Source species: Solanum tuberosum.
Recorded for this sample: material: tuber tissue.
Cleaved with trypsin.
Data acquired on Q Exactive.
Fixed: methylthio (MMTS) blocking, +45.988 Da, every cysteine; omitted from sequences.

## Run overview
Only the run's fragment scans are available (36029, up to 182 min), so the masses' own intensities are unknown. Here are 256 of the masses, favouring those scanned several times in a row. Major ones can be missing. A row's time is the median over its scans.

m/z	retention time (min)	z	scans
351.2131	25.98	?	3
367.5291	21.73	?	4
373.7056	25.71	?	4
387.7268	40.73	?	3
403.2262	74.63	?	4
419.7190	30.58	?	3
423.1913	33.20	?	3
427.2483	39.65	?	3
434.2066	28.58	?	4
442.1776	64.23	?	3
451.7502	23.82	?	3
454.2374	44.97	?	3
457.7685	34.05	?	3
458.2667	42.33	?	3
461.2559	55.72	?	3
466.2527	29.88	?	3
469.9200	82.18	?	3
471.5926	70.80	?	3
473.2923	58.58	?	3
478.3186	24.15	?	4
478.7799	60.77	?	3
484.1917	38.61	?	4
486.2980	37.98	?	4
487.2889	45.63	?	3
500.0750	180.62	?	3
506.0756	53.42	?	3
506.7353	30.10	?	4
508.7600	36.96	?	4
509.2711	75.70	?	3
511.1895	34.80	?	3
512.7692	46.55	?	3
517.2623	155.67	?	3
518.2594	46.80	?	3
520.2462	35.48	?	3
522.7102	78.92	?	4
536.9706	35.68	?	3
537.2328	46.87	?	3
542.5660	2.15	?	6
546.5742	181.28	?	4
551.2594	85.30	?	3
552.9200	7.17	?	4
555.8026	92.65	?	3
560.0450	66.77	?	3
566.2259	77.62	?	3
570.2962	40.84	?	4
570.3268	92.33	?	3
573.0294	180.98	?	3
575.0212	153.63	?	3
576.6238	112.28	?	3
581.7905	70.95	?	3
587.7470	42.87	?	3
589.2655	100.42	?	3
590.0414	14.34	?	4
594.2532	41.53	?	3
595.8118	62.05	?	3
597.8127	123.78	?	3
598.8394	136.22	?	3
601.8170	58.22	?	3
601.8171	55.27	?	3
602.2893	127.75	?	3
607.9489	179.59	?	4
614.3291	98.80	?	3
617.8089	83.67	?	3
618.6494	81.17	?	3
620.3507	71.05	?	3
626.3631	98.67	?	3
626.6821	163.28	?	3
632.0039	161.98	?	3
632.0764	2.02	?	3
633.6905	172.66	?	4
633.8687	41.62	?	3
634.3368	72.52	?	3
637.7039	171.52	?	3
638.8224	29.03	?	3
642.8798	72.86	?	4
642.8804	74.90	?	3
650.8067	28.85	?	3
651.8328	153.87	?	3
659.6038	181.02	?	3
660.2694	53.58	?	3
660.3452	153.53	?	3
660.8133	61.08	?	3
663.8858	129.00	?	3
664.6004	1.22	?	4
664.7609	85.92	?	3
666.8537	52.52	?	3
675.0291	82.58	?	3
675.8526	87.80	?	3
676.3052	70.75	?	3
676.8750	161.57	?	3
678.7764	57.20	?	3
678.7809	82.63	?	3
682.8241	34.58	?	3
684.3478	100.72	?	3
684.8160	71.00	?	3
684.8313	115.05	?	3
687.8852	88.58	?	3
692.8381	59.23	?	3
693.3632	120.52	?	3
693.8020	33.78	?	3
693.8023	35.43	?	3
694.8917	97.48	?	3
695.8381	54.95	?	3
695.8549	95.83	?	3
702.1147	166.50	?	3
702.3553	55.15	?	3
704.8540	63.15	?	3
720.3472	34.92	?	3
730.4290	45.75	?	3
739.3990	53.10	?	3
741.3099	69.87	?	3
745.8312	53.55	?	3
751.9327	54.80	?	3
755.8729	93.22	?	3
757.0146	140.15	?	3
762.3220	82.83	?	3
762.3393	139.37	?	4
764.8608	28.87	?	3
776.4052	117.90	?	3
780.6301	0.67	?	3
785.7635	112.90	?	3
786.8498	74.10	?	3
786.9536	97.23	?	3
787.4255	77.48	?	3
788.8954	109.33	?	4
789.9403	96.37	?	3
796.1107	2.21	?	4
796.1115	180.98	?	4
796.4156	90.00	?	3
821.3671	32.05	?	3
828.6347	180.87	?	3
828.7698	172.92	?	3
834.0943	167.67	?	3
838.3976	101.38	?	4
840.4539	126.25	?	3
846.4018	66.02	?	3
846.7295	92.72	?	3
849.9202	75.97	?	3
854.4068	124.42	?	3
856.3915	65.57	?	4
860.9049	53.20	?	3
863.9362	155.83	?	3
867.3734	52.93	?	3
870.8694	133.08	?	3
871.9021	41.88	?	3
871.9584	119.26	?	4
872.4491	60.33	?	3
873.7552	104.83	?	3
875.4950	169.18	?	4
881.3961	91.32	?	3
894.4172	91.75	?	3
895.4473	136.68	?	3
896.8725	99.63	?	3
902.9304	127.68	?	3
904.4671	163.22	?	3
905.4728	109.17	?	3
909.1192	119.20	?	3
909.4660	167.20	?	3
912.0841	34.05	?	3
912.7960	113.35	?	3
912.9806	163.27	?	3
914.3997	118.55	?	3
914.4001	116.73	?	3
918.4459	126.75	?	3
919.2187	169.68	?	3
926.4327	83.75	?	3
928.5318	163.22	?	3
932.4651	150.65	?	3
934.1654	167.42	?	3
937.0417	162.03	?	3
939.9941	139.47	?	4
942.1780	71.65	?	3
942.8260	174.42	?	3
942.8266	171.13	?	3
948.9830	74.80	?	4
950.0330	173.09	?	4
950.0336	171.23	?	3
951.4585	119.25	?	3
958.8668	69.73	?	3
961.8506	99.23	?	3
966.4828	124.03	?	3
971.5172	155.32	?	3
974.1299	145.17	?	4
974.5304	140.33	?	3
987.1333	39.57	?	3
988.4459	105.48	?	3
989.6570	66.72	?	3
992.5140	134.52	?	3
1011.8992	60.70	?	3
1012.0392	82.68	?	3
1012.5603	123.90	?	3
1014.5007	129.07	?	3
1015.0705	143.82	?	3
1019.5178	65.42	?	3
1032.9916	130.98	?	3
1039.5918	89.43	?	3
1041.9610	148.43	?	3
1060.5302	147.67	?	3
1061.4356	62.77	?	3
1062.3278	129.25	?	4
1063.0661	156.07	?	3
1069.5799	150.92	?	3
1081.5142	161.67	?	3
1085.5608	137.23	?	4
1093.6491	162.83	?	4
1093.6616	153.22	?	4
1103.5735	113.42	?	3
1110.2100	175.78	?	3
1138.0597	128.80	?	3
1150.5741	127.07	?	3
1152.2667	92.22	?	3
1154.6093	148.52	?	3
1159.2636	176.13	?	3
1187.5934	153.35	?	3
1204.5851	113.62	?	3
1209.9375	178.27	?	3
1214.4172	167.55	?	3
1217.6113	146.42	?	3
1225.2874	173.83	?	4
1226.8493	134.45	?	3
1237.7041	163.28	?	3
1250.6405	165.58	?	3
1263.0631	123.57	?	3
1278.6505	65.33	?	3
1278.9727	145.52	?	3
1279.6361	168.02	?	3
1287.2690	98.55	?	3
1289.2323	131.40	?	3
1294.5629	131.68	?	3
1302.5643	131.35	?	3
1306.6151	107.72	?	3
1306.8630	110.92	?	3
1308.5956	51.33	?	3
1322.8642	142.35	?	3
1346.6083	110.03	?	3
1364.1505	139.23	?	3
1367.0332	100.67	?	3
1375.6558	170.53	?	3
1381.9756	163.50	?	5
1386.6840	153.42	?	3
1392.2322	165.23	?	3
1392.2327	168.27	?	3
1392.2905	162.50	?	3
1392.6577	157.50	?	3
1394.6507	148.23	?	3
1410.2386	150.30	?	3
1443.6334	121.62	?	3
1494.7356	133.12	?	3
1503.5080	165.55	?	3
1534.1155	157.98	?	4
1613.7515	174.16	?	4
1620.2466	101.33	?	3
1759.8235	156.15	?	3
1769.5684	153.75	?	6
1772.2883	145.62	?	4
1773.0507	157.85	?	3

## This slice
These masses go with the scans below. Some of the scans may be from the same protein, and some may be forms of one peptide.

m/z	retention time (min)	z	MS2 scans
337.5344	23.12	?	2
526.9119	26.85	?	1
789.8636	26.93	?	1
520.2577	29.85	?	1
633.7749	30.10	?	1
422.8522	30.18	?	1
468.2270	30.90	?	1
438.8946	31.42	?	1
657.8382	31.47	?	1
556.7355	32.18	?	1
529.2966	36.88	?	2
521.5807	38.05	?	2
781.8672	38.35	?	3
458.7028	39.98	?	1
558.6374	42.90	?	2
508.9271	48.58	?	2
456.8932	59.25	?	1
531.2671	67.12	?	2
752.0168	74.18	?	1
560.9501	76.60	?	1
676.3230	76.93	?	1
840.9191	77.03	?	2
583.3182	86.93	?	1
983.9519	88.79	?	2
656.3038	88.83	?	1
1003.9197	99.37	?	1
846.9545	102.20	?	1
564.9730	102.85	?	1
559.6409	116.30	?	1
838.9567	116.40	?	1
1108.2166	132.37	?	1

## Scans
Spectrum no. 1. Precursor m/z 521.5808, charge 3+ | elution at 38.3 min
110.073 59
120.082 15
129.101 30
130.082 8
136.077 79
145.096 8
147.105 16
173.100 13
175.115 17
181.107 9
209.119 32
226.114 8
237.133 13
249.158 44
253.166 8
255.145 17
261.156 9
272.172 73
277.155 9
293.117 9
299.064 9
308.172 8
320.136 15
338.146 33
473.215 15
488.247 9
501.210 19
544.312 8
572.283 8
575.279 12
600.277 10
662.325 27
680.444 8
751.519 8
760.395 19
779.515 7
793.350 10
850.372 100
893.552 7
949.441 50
Shortlist:
* IYEAHVGMSSSEPR	99%
Ion assignments: 850.372 is y8; 136.077 is immonium Y; 272.172 is y2; 110.073 is immonium H; 949.441 is y9; 249.158 is a2; 338.146 is EAH internal; 501.210 is YEAH internal; 255.145 is y2-NH3; 320.136 is EAH-H2O internal; 237.133 is HV internal; 575.279 is y5; 793.350 is y7; 277.155 is b2; 488.247 is y4; 308.172 is AHV internal

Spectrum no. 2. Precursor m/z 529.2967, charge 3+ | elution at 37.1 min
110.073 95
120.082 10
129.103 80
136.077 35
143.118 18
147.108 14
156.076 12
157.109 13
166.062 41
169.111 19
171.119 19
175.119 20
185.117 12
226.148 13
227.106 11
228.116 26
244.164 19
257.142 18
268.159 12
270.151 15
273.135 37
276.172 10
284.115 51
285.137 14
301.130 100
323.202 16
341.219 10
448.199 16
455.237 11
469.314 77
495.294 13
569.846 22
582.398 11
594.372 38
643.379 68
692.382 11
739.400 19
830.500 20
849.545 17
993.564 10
Shortlist:
* YHFKYPRPPKPR	90%
Ion assignments: 301.130 is b2; 110.073 is immonium H; 643.379 is y10^2+; 594.372 is y5; 273.135 is a2; 136.077 is immonium Y; 569.846 is y9^2+; 830.500 is y7-NH3; 175.119 is y1; 257.142 is HF-CO internal; 448.199 is b3; 285.137 is HF internal; 157.109 is y1-H2O; 120.082 is immonium F; 993.564 is y8-NH3; 276.172 is FK internal

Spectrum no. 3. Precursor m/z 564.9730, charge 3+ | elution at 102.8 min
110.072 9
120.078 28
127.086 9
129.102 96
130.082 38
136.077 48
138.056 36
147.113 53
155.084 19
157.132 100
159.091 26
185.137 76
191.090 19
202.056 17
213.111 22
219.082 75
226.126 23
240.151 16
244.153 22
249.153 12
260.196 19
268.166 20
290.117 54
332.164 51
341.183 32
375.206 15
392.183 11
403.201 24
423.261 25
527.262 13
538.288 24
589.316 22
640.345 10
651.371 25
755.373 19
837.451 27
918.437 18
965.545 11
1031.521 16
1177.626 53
Shortlist:
* LAM(ox)AIPDKWIDYLK	99%
Ion assignments: 157.132 is a2; 129.102 is y1-H2O; 219.082 is AM(ox) internal; 290.117 is AM(ox)A internal; 147.113 is y1; 1177.626 is y9; 332.164 is b3; 136.077 is immonium Y; 341.183 is PDK internal; 837.451 is y6; 159.091 is immonium W; 651.371 is y5; 423.261 is y3; 538.288 is y4; 403.201 is b4; 589.316 is y9^2+; 268.166 is b3-CH4SO; 755.373 is PDKWID internal; 260.196 is y2; 375.206 is a4; 527.262 is PDKW internal; 965.545 is y7; 392.183 is IDY internal; 640.345 is PDKWI internal

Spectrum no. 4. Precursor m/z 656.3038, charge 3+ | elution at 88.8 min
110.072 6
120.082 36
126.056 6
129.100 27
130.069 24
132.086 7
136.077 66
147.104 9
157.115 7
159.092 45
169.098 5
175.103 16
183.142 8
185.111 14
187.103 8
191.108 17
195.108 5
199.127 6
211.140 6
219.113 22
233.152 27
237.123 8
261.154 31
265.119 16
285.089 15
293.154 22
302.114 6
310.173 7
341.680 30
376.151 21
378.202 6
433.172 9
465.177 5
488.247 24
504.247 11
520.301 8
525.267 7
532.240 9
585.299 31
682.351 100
Shortlist:
* FAAPYDGVYWDPPPSER	90%
Ion assignments: 682.351 is y6; 136.077 is immonium Y; 159.092 is immonium W; 120.082 is immonium F; 585.299 is y5; 341.680 is y6^2+; 488.247 is y4; 219.113 is b2; 293.154 is y5^2+; 376.151 is PYD internal; 532.240 is PYDGV internal; 433.172 is PYDG internal; 302.114 is WD internal; 465.177 is YWD internal; 169.098 is AP internal

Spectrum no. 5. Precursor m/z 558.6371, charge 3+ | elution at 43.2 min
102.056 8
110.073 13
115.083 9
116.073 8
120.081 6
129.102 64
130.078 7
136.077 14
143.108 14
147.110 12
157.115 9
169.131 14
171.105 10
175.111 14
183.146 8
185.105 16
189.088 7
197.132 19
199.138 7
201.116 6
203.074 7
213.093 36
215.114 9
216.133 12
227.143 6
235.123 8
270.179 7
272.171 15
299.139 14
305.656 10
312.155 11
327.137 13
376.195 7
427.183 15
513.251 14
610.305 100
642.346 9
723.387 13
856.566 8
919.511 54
Shortlist:
* IPDVDSKPVIPHNSR	90%
Ion assignments: 610.305 is y5; 919.511 is y8; 427.183 is PDVD internal; 513.251 is y4; 110.073 is immonium H; 723.387 is y6; 312.155 is PDV internal; 305.656 is y5^2+; 183.146 is a2; 376.195 is y3

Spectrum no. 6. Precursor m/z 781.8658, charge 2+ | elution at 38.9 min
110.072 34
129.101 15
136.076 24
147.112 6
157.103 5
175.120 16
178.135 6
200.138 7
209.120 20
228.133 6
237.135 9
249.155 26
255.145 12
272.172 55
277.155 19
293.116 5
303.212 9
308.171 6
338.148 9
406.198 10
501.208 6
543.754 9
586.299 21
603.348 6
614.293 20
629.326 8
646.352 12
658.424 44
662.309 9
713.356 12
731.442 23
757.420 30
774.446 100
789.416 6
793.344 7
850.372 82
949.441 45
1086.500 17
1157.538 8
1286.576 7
Same neutral mass as scan 1, at another charge. Recurring here: scan 1's b2, y2, y7, y8 and y9.
Shortlist:
* IYEAHVGMSSSEPR	99%
Ion assignments: 850.372 is y8; 272.172 is y2; 949.441 is y9; 110.072 is immonium H; 136.076 is immonium Y; 586.299 is a5; 614.293 is b5; 277.155 is b2; 1086.500 is y10; 175.120 is y1; 255.145 is y2-NH3; 713.356 is b6; 406.198 is b3; 543.754 is y10^2+; 662.309 is y6; 338.148 is EAH internal; 237.135 is HV internal; 1157.538 is y11; 793.344 is y7; 1286.576 is y12; 308.171 is AHV internal; 501.208 is YEAH internal; 293.116 is YE internal

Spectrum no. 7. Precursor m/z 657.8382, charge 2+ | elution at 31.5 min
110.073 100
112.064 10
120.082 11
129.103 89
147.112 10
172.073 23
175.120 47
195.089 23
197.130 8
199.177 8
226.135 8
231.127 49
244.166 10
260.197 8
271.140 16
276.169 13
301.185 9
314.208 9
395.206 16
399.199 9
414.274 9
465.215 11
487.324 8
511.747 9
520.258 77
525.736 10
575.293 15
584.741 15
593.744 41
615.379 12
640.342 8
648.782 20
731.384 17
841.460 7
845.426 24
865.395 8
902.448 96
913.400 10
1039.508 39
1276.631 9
Shortlist:
* FKHGNGVWVDR	99%
Ion assignments: 110.073 is immonium H; 902.448 is y8; 520.258 is y9^2+; 175.120 is y1; 1039.508 is y9; 845.426 is y7; 195.089 is HG internal; 172.073 is GN internal; 731.384 is y6; 271.140 is NGV internal; 575.293 is y4; 276.169 is b2; 120.082 is immonium F; 511.747 is y9-NH3^2+

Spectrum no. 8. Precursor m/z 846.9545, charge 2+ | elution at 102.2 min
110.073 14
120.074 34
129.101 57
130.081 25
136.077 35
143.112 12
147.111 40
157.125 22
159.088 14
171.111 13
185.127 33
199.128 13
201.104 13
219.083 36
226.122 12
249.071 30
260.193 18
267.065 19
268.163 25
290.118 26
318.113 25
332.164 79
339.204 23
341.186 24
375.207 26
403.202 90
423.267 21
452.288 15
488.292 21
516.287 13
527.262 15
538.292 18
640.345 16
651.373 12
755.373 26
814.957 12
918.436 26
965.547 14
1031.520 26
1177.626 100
The same neutral mass as scan 3, at another charge. The peaks in common include scan 3's b4, y1, y2, y3, y4, y5, y7 and y9.
Shortlist:
* LAM(ox)AIPDKWIDYLK	99%
Ion assignments: 1177.626 is y9; 403.202 is b4; 332.164 is b3; 129.101 is y1-H2O; 147.111 is y1; 136.077 is immonium Y; 185.127 is b2; 290.118 is AM(ox)A internal; 375.207 is a4; 755.373 is PDKWID internal; 339.204 is b4-CH4SO; 488.292 is a5; 423.267 is y3; 538.292 is y4; 260.193 is y2; 640.345 is PDKWI internal; 452.288 is b5-CH4SO; 527.262 is PDKW internal; 965.547 is y7; 516.287 is b5; 814.957 is precursor-CH4SO^2+; 651.373 is y5

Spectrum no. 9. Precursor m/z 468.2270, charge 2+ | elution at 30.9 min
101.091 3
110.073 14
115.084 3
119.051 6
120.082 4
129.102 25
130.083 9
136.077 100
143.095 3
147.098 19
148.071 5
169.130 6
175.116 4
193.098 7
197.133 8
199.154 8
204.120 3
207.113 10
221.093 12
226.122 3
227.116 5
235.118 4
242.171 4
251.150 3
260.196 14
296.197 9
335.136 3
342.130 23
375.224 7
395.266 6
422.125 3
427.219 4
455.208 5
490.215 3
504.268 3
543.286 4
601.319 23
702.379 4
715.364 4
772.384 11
Shortlist:
* YGNPEDLK	99%
Ion assignments: 136.077 is immonium Y; 129.102 is y1-H2O; 342.130 is PED internal; 601.319 is y5; 260.196 is y2; 221.093 is b2; 772.384 is y7; 193.098 is a2; 375.224 is y3; 715.364 is y6; 504.268 is y4; 335.136 is b3

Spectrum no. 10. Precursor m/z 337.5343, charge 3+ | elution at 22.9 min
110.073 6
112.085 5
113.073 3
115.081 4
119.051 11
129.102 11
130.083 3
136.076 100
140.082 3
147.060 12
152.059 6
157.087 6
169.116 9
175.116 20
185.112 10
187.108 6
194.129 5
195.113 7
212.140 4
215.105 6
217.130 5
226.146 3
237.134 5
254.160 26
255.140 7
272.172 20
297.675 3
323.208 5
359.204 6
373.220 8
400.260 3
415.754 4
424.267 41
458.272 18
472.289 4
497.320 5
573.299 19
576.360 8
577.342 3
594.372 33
Shortlist:
* YPRPPKPR	99%
Ion assignments: 136.076 is immonium Y; 424.267 is y7^2+; 594.372 is y5; 254.160 is y2-H2O; 175.116 is y1; 272.172 is y2; 576.360 is PRPPK internal; 195.113 is PP internal; 323.208 is PPK internal; 497.320 is y4; 415.754 is y7-NH3^2+; 577.342 is y5-NH3

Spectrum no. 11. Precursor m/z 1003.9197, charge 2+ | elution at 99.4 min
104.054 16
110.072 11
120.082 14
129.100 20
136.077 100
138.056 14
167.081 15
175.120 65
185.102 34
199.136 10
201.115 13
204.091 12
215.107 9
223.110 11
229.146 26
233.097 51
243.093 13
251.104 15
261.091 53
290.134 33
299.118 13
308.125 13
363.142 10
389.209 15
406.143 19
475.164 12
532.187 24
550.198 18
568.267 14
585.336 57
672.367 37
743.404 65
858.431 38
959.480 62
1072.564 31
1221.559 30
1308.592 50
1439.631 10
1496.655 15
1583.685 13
Shortlist:
* EMYSGMSCLTDASPVVDR	99%
Ion assignments: 136.077 is immonium Y; 175.120 is y1; 743.404 is y7; 959.480 is y9; 585.336 is y5; 261.091 is b2; 233.097 is a2; 1308.592 is y12; 858.431 is y8; 672.367 is y6; 1072.564 is y10; 1221.559 is y11; 406.143 is b3-H2O; 550.198 is b5-H2O; 104.054 is immonium M; 1496.655 is y14; 251.104 is YS internal; 1583.685 is y15; 308.125 is YSG internal; 1439.631 is y13

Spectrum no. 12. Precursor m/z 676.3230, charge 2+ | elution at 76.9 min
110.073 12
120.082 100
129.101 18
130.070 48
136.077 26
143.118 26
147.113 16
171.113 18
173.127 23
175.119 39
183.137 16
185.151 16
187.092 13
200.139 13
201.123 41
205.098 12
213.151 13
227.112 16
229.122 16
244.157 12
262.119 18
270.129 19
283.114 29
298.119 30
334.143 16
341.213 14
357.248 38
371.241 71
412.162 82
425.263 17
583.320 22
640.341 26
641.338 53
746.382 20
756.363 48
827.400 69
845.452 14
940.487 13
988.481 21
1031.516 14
Shortlist:
* (pyro)-QWNLADSEHLR	99%
Ion assignments: 412.162 is b3; 827.400 is y7; 641.338 is y5; 756.363 is y6; 175.119 is y1; 298.119 is b2; 425.263 is y3; 940.487 is y8; 110.073 is immonium H
Likely co-fragmented peptide: GGFVSNFPGDVPR, charge 2, m/z 674.84; its peaks: 262.119 is b3; 371.241 is y3; 640.341 is y6; 988.481 is y9

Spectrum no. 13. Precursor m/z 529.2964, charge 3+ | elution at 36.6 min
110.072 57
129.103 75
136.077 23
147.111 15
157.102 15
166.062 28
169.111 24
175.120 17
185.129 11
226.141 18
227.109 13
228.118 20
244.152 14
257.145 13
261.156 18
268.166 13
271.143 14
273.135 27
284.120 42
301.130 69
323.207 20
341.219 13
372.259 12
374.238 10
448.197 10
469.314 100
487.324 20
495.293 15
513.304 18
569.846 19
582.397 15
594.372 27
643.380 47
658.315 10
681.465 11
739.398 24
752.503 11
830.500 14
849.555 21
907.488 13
The same precursor as scan 2. The peaks in common include that scan's b2, b3, y1, y5, y9^2+ and y10^2+.
Shortlist:
* YHFKYPRPPKPR	90%
Ion assignments: 301.130 is b2; 110.072 is immonium H; 643.380 is y10^2+; 273.135 is a2; 594.372 is y5; 136.077 is immonium Y; 323.207 is PPK internal; 569.846 is y9^2+; 175.120 is y1; 830.500 is y7-NH3; 448.197 is b3
Likely co-fragmented peptide: KTPVSPEPAVIPPKK, charge 3, m/z 529.99; its peaks: 147.111 is y1; 372.259 is y3; 469.314 is y4; 513.304 is b5; 582.397 is y5; 681.465 is y6; 739.398 is b7; 752.503 is y7; 849.555 is y8; 907.488 is b9

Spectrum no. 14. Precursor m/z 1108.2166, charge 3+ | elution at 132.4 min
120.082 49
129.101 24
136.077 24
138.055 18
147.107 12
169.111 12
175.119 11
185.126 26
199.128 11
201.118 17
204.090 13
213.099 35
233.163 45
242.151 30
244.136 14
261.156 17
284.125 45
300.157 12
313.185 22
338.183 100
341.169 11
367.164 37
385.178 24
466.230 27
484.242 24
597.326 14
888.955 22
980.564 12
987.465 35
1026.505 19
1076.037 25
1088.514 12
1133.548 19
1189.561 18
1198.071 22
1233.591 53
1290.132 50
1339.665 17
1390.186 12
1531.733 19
Shortlist:
* IFPDATVIAEDVSGMPGLGRPVSEGGIGFDYR	90%
Ion assignments: 338.183 is y2; 1233.591 is y24^2+; 1290.132 is y25^2+; 120.082 is immonium F; 233.163 is a2; 284.125 is PDA internal; 1076.037 is y21^2+; 136.077 is immonium Y; 484.242 is PDATV internal; 888.955 is y17^2+; 1198.071 is y23^2+; 1133.548 is y22^2+; 1026.505 is y20^2+; 1189.561 is y23-NH3^2+; 1339.665 is y26^2+; 597.326 is PDATVI internal; 1390.186 is y27^2+; 175.119 is y1

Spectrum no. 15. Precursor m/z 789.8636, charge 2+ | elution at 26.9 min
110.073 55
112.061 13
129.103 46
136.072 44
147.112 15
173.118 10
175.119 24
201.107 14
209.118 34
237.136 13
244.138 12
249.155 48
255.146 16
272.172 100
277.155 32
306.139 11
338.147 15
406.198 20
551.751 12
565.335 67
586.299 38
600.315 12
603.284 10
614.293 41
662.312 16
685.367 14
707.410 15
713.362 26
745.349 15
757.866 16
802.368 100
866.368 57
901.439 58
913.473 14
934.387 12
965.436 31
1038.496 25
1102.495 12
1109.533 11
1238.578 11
Against scan 1, this peptide measures about 15.99 Da heavier. The peaks in common include that scan's b2 and y2. Moved by the same mass: scan 1's y8 to 866.368, y9 to 965.436.
Shortlist:
* IYEAHVGM(ox)SSSEPR	99%
Ion assignments: 272.172 is y2; 802.368 is y8-CH4SO; 901.439 is y9-CH4SO; 866.368 is y8; 110.073 is immonium H; 614.293 is b5; 586.299 is a5; 277.155 is b2; 965.436 is y9; 713.362 is b6; 1038.496 is y10-CH4SO; 175.119 is y1; 406.198 is b3; 255.146 is y2-NH3; 757.866 is precursor-CH4SO^2+; 662.312 is y6; 338.147 is EAH internal; 745.349 is y7-CH4SO; 685.367 is a6; 237.136 is HV internal; 1102.495 is y10; 551.751 is y10^2+; 1109.533 is y11-CH4SO; 1238.578 is y12-CH4SO

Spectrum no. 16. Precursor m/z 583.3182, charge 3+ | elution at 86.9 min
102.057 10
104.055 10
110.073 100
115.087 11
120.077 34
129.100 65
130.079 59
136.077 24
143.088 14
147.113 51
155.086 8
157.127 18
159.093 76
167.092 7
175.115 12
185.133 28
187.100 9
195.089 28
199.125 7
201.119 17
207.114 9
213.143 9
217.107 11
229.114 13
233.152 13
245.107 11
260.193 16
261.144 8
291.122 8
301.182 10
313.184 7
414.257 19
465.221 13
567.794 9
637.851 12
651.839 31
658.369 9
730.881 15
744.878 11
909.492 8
Shortlist:
* HGNGVWVDRIPAWIK	90%
Ion assignments: 110.073 is immonium H; 159.093 is immonium W; 147.113 is y1; 651.839 is b12^2+; 195.089 is b2; 465.221 is b5; 744.878 is b13^2+; 567.794 is b10^2+; 291.122 is b3-H2O; 167.092 is a2

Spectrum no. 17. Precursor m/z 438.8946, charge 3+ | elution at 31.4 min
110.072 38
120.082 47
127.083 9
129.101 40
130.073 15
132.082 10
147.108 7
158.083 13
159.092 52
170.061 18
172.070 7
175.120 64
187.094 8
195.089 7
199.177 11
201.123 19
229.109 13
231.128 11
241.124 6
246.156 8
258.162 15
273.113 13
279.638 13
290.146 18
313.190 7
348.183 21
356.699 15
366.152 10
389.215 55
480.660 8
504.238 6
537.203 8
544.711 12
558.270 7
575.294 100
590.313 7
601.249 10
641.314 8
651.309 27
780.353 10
Shortlist:
* FKHGNGVWVDR	98%
Ion assignments: 575.294 is y4; 175.120 is y1; 389.215 is y3; 159.092 is immonium W; 120.082 is immonium F; 110.072 is immonium H; 290.146 is y2; 258.162 is b2-H2O; 279.638 is y4-NH3^2+; 366.152 is HGNG internal; 641.314 is b6; 195.089 is HG internal; 172.070 is GN internal; 558.270 is y4-NH3

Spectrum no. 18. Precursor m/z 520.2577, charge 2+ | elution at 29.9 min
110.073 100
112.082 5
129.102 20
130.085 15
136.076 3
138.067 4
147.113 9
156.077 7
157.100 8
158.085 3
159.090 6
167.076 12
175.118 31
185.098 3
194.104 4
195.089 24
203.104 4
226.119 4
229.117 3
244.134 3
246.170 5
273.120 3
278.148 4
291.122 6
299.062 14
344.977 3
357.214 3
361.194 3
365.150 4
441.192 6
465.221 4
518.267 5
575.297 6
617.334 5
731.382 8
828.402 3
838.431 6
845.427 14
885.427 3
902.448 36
Relative to scan 7, this peptide measures about 275.16 Da lighter. Shared peaks include that scan's y1, y4, y6, y7 and y8.
Shortlist:
* HGNGVWVDR	99%
Ion assignments: 110.073 is immonium H; 902.448 is y8; 175.118 is y1; 195.089 is b2; 845.427 is y7; 731.382 is y6; 291.122 is b3-H2O; 575.297 is y4; 159.090 is immonium W; 465.221 is b5; 828.402 is y7-NH3; 273.120 is y2-NH3; 885.427 is y8-NH3

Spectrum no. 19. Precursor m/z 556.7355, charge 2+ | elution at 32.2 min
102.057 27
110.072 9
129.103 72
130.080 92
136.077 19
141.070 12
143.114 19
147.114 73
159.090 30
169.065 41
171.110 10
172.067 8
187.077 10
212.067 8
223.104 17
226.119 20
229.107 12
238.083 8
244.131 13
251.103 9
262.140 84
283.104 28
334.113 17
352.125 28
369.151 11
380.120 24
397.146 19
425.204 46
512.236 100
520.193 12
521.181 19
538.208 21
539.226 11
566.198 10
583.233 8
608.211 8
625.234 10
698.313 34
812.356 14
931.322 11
Shortlist:
* EGNNWSYDK	99%
Ion assignments: 512.236 is y4; 262.140 is y2; 147.114 is y1; 129.103 is y1-H2O; 425.204 is y3; 698.313 is y5; 159.090 is immonium W; 283.104 is b3-H2O; 102.057 is a1; 397.146 is b4-H2O; 136.077 is immonium Y; 812.356 is y6; 244.131 is y2-H2O; 251.103 is SY internal; 583.233 is b5-H2O

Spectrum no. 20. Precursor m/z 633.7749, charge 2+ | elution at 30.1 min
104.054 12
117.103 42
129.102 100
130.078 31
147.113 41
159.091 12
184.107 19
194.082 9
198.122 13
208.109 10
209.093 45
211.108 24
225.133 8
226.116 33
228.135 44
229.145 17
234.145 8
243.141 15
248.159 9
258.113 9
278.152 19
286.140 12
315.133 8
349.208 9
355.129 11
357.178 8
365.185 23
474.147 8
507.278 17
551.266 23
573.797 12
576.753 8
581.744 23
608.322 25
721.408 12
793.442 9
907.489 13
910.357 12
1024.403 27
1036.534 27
Shortlist:
* NKNDEDWSMK	99%
Ion assignments: 129.102 is y1-H2O; 147.113 is y1; 226.116 is b2-NH3; 1024.403 is y8; 365.185 is y3; 551.266 is y4; 278.152 is y2; 243.141 is b2; 910.357 is y7; 159.091 is immonium W; 104.054 is immonium M; 225.133 is b2-H2O; 576.753 is y9^2+; 474.147 is NDED internal

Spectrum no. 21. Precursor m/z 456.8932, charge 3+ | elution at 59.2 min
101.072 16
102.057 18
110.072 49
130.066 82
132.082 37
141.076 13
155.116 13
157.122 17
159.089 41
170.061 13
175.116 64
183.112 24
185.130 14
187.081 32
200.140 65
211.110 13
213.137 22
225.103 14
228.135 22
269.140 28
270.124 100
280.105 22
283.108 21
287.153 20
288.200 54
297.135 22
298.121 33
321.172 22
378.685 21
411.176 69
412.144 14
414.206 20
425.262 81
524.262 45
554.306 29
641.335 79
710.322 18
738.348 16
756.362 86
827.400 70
Relative to scan 12, this peptide measures about 17.03 Da heavier. Shared peaks include that scan's y1, y3, y5, y6 and y7.
Shortlist:
* QWNLADSEHLR	99%
Ion assignments: 756.362 is y6; 425.262 is y3; 641.335 is y5; 827.400 is y7; 411.176 is b3-H2O; 200.140 is NL-CO internal; 175.116 is y1; 288.200 is y2; 110.072 is immonium H; 524.262 is b4-H2O; 159.089 is immonium W; 298.121 is b2-NH3; 554.306 is y4; 269.140 is y4-NH3^2+; 297.135 is b2-H2O; 228.135 is NL internal; 213.137 is y3^2+; 321.172 is y5^2+; 378.685 is y6^2+; 414.206 is y7^2+; 287.153 is a2; 710.322 is b6-H2O; 101.072 is a1; 738.348 is y6-H2O; 185.130 is LA internal

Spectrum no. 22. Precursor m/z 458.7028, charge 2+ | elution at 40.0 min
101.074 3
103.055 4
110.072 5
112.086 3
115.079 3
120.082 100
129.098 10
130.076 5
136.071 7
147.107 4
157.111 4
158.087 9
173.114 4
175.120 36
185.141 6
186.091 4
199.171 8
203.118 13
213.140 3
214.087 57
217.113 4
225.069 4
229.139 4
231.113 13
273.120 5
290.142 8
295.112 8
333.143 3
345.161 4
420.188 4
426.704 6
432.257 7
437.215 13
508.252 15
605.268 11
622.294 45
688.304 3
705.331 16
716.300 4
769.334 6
Shortlist:
* FM(ox)NAFDR	99%
Ion assignments: 120.082 is immonium F; 622.294 is y5; 175.120 is y1; 705.331 is y6-CH4SO; 508.252 is y4; 437.215 is y3; 231.113 is b2-CH4SO; 605.268 is y5-NH3; 295.112 is b2; 290.142 is y2; 769.334 is y6; 426.704 is precursor-CH4SO^2+; 273.120 is y2-NH3; 420.188 is y3-NH3; 112.086 is immonium R-NH3

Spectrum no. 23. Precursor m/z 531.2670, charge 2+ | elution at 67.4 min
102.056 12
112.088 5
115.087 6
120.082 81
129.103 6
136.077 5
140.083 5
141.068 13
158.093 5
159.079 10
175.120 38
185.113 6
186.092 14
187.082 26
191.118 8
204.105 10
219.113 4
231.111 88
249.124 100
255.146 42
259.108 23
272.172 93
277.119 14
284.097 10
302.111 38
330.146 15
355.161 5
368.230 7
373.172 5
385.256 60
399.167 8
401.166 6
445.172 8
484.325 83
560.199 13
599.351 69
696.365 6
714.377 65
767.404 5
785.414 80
Shortlist:
* EFADDVLPR	99%
Ion assignments: 249.124 is a2; 272.172 is y2; 484.325 is y4; 120.082 is immonium F; 785.414 is y7; 599.351 is y5; 714.377 is y6; 385.256 is y3; 255.146 is y2-NH3; 175.120 is y1; 259.108 is b2-H2O; 330.146 is b3-H2O; 277.119 is b2; 560.199 is b5-H2O; 102.056 is a1; 445.172 is b4-H2O; 191.118 is FA-CO internal; 368.230 is y3-NH3; 696.365 is y6-H2O; 401.166 is ADDV internal; 112.088 is immonium R-NH3; 158.093 is y1-NH3; 767.404 is y7-H2O; 219.113 is FA internal

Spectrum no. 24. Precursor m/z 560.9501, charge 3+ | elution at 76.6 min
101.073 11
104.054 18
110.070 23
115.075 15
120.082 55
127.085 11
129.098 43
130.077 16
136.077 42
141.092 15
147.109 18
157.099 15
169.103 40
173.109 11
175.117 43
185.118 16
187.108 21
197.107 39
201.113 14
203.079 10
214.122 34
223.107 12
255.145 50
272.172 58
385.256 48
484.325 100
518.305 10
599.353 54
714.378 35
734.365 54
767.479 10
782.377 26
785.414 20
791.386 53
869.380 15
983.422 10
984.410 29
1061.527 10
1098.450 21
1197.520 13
Relative to scan 23, the neutral mass is about 619.31 Da heavier. Shared peaks include scan 23's y1, y2, y3, y4, y5, y6 and y7.
Shortlist:
* VNSYREFADDVLPR	99%
Ion assignments: 484.325 is y4; 272.172 is y2; 120.082 is immonium F; 734.365 is y12^2+; 599.353 is y5; 791.386 is y13^2+; 255.145 is y2-NH3; 385.256 is y3; 175.117 is y1; 136.077 is immonium Y; 714.378 is y6; 214.122 is b2; 782.377 is y13-H2O^2+; 785.414 is y7; 1197.520 is b10; 1061.527 is y9

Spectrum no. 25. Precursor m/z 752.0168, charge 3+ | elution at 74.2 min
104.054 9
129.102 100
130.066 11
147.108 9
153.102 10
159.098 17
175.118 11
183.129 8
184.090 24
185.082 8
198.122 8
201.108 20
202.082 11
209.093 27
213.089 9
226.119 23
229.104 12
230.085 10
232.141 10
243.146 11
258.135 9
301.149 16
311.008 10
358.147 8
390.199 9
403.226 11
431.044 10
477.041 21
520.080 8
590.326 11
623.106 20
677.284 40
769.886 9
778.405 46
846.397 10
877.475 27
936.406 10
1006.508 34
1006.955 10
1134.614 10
Shortlist:
* NKNDEDWSMKEVTSSLTNR	90%
Ion assignments: 778.405 is y7; 877.475 is y8; 226.119 is b2-NH3; 590.326 is y5; 175.118 is y1; 243.146 is b2; 1134.614 is y10; 769.886 is y13^2+; 104.054 is immonium M

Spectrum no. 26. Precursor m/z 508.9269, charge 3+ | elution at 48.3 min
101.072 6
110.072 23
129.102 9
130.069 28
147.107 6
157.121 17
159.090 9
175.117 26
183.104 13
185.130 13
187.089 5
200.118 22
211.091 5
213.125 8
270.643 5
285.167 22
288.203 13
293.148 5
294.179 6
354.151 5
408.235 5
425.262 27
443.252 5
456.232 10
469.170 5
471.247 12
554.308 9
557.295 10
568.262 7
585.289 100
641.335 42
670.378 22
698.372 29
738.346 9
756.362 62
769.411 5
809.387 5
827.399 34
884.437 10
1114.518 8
Compared with scan 21, this peptide measures about 156.10 Da heavier. The peaks in common include that scan's y1, y2, y3, y4, y5, y6 and y7.
Shortlist:
* RQWNLADSEHLR	99%
Ion assignments: 585.289 is b4; 756.362 is y6; 641.335 is y5; 827.399 is y7; 698.372 is b5; 425.262 is y3; 175.117 is y1; 110.072 is immonium H; 285.167 is b2; 670.378 is a5; 185.130 is LA internal; 288.203 is y2; 471.247 is b3; 884.437 is b7; 557.295 is a4; 554.308 is y4; 159.090 is immonium W; 738.346 is y6-H2O; 568.262 is b4-NH3; 101.072 is immonium Q; 443.252 is a3; 809.387 is y7-H2O; 469.170 is DSEH internal; 293.148 is b4^2+; 408.235 is y3-NH3; 769.411 is b6

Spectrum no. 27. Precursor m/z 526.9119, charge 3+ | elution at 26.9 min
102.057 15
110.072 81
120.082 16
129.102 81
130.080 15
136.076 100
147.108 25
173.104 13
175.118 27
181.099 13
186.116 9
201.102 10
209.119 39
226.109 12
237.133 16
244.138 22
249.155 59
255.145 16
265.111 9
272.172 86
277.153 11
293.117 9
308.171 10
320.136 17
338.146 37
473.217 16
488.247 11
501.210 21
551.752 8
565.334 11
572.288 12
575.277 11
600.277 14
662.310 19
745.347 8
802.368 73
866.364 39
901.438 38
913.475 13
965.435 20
Same neutral mass as scan 15, in a different charge state and at about the same time. Recurring here: that scan's b2, y1, y2, y6, y8, y9 and y10^2+.
Shortlist:
* IYEAHVGM(ox)SSSEPR	99%
Ion assignments: 136.076 is immonium Y; 272.172 is y2; 110.072 is immonium H; 802.368 is y8-CH4SO; 249.155 is a2; 866.364 is y8; 901.438 is y9-CH4SO; 338.146 is EAH internal; 175.118 is y1; 501.210 is YEAH internal; 965.435 is y9; 662.310 is y6; 320.136 is EAH-H2O internal; 255.145 is y2-NH3; 237.133 is HV internal; 575.277 is y5; 488.247 is y4; 277.153 is b2; 308.171 is AHV internal; 551.752 is y10^2+; 745.347 is y7-CH4SO

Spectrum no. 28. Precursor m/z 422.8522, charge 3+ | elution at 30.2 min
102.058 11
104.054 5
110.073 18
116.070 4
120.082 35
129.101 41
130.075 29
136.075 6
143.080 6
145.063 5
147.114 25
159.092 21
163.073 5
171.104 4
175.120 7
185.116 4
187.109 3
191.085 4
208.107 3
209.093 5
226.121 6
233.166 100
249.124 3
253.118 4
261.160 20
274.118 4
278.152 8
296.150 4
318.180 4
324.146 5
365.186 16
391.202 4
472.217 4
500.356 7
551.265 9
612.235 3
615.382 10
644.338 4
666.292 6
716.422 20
Same neutral mass as scan 20, in a different charge state and at about the same time. The peaks in common include scan 20's y1, y2, y3 and y4.
Shortlist:
* NKNDEDWSMK	99%
Ion assignments: 129.101 is y1-H2O; 147.114 is y1; 159.092 is immonium W; 365.186 is y3; 551.265 is y4; 278.152 is y2; 226.121 is b2-NH3; 666.292 is y5; 104.054 is immonium M; 472.217 is b4

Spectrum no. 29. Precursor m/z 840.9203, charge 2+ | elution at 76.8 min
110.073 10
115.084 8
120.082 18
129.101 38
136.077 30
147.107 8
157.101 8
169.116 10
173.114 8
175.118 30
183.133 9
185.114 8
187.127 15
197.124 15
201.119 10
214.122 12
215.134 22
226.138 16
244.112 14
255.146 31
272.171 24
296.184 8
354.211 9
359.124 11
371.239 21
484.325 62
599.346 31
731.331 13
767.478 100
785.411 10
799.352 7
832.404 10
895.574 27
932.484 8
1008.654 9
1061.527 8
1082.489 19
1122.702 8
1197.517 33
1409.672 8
The same neutral mass as scan 24, at another charge and at about the same time. The peaks in common include scan 24's b2, b10, y1, y2, y4, y5, y7 and y9.
Shortlist:
* VNSYREFADDVLPR	98%
Ion assignments: 484.325 is y4; 1197.517 is b10; 255.146 is y2-NH3; 599.346 is y5; 136.077 is immonium Y; 175.118 is y1; 272.171 is y2; 1082.489 is b9; 120.082 is immonium F; 214.122 is b2; 832.404 is precursor-NH3^2+; 785.411 is y7; 932.484 is y8; 1061.527 is y9; 1409.672 is b12

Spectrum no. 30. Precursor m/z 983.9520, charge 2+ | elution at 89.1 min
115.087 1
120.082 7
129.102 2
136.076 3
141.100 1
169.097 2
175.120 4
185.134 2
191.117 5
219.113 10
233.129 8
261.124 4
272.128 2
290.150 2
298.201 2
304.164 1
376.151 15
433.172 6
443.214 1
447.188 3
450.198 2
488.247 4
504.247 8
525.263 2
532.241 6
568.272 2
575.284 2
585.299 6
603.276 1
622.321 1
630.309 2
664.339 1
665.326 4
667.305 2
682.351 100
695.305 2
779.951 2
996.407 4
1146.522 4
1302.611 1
Same neutral mass as scan 4, at another charge and at about the same time. Shared peaks include scan 4's b2, y4, y5 and y6.
Shortlist:
* FAAPYDGVYWDPPPSER	99%
Ion assignments: 682.351 is y6; 376.151 is PYD internal; 219.113 is b2; 233.129 is PY-CO internal; 120.082 is immonium F; 585.299 is y5; 532.241 is PYDGV internal; 433.172 is PYDG internal; 191.117 is a2; 488.247 is y4; 175.120 is y1; 1146.522 is y9; 261.124 is PY internal; 665.326 is y6-NH3; 136.076 is immonium Y; 447.188 is APYD internal; 695.305 is PYDGVY internal; 290.150 is b3; 169.097 is AP internal; 568.272 is y5-NH3; 664.339 is y6-H2O; 304.164 is y2; 1302.611 is y11

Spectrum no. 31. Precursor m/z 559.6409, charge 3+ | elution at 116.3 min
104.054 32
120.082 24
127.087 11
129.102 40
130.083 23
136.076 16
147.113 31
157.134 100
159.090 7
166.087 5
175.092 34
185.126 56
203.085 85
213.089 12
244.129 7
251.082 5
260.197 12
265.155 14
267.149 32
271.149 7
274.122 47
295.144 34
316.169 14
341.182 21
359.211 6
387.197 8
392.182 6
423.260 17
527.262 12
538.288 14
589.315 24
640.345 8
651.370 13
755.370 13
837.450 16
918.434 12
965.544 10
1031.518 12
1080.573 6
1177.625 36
Compared with scan 8, the neutral mass is about 15.99 Da lighter. Shared peaks include that scan's b2, y1, y2, y3, y4, y5, y7 and y9. Shifted by that mass: that scan's b3 to 316.169.
Shortlist:
* LAMAIPDKWIDYLK	99%
Ion assignments: 157.134 is a2; 203.085 is AM internal; 185.126 is b2; 274.122 is AMA internal; 129.102 is y1-H2O; 1177.625 is y9; 175.092 is AM-CO internal; 104.054 is immonium M; 147.113 is y1; 589.315 is y9^2+; 341.182 is PDK internal; 423.260 is y3; 837.450 is y6; 136.076 is immonium Y; 538.288 is y4; 316.169 is b3; 755.370 is PDKWID internal; 651.370 is y5; 260.197 is y2; 527.262 is PDKW internal; 965.544 is y7; 640.345 is PDKWI internal; 244.129 is DK internal; 159.090 is immonium W; 1080.573 is y8; 392.182 is IDY internal

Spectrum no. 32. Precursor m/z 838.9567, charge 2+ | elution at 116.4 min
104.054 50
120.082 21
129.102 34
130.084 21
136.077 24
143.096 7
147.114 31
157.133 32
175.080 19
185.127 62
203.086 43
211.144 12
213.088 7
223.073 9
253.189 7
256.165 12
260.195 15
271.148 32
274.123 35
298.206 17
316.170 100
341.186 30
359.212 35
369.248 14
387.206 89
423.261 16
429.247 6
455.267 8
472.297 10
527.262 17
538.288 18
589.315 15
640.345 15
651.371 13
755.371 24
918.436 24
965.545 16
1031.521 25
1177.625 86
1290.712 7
Same neutral mass as scan 31, in a different charge state and at about the same time. The peaks in common include scan 31's y1, y2, y3, y4, y5, y7, y9 and y9^2+.
Shortlist:
* LAMAIPDKWIDYLK	99%
Ion assignments: 316.170 is b3; 387.206 is b4; 1177.625 is y9; 185.127 is b2; 104.054 is immonium M; 203.086 is AM internal; 274.123 is AMA internal; 359.212 is a4; 129.102 is y1-H2O; 157.133 is a2; 147.114 is y1; 136.077 is immonium Y; 755.371 is PDKWID internal; 130.084 is y1-NH3; 538.288 is y4; 527.262 is PDKW internal; 423.261 is y3; 965.545 is y7; 640.345 is PDKWI internal; 589.315 is y9^2+; 260.195 is y2; 651.371 is y5; 211.144 is IP internal; 213.088 is PD internal; 1290.712 is y10

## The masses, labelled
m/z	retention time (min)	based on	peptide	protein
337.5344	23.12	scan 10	YPRPPKPR	SBE1
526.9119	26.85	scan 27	IYEAHVGM(ox)SSSEPR	SBE1
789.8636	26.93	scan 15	IYEAHVGM(ox)SSSEPR	SBE1
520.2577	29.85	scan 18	HGNGVWVDR	SBE1
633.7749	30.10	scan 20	NKNDEDWSMK	SBE1
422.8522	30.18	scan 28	NKNDEDWSMK	SBE1
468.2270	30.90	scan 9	YGNPEDLK	SBE1
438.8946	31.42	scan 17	FKHGNGVWVDR	SBE1
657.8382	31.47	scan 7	FKHGNGVWVDR	SBE1
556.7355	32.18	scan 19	EGNNWSYDK	SBE1
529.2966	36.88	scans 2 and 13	YHFKYPRPPKPR	SBE1
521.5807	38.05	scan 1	IYEAHVGMSSSEPR	SBE1
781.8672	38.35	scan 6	IYEAHVGMSSSEPR	SBE1
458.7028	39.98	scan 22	FM(ox)NAFDR	SBE1
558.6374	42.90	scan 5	IPDVDSKPVIPHNSR	SBE1
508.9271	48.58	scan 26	RQWNLADSEHLR	SBE1
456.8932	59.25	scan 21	QWNLADSEHLR	SBE1
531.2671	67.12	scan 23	EFADDVLPR	SBE1
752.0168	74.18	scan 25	NKNDEDWSMKEVTSSLTNR	SBE1
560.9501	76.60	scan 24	VNSYREFADDVLPR	SBE1
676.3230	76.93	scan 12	(pyro)-QWNLADSEHLR	SBE1
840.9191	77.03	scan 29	VNSYREFADDVLPR	SBE1
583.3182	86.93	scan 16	HGNGVWVDRIPAWIK	SBE1
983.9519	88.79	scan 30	FAAPYDGVYWDPPPSER	SBE1
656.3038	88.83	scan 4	FAAPYDGVYWDPPPSER	SBE1
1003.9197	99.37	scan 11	EMYSGMSCLTDASPVVDR	SBE1
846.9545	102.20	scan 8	LAM(ox)AIPDKWIDYLK	SBE1
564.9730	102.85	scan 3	LAM(ox)AIPDKWIDYLK	SBE1
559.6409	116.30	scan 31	LAMAIPDKWIDYLK	SBE1
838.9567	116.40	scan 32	LAMAIPDKWIDYLK	SBE1
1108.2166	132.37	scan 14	IFPDATVIAEDVSGMPGLGRPVSEGGIGFDYR	SBE1

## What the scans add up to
- Scans 1, 2, 3, 4, 5, 6, 7, 8, 9, 10, 11, 12, 13, 14, 15, 16, 17, 18, 19, 20, 21, 22, 23, 24, 25, 26, 27, 28, 29, 30, 31 and 32: 20 peptides of 1,4-alpha-glucan-branching enzyme (SBE1, P30924). These scans cover residues 192-206, 211-227, 236-264, 268-295, 332-339, 475-539, 570-587, 626-634, 637-648 and 651-657 of its 861 residues.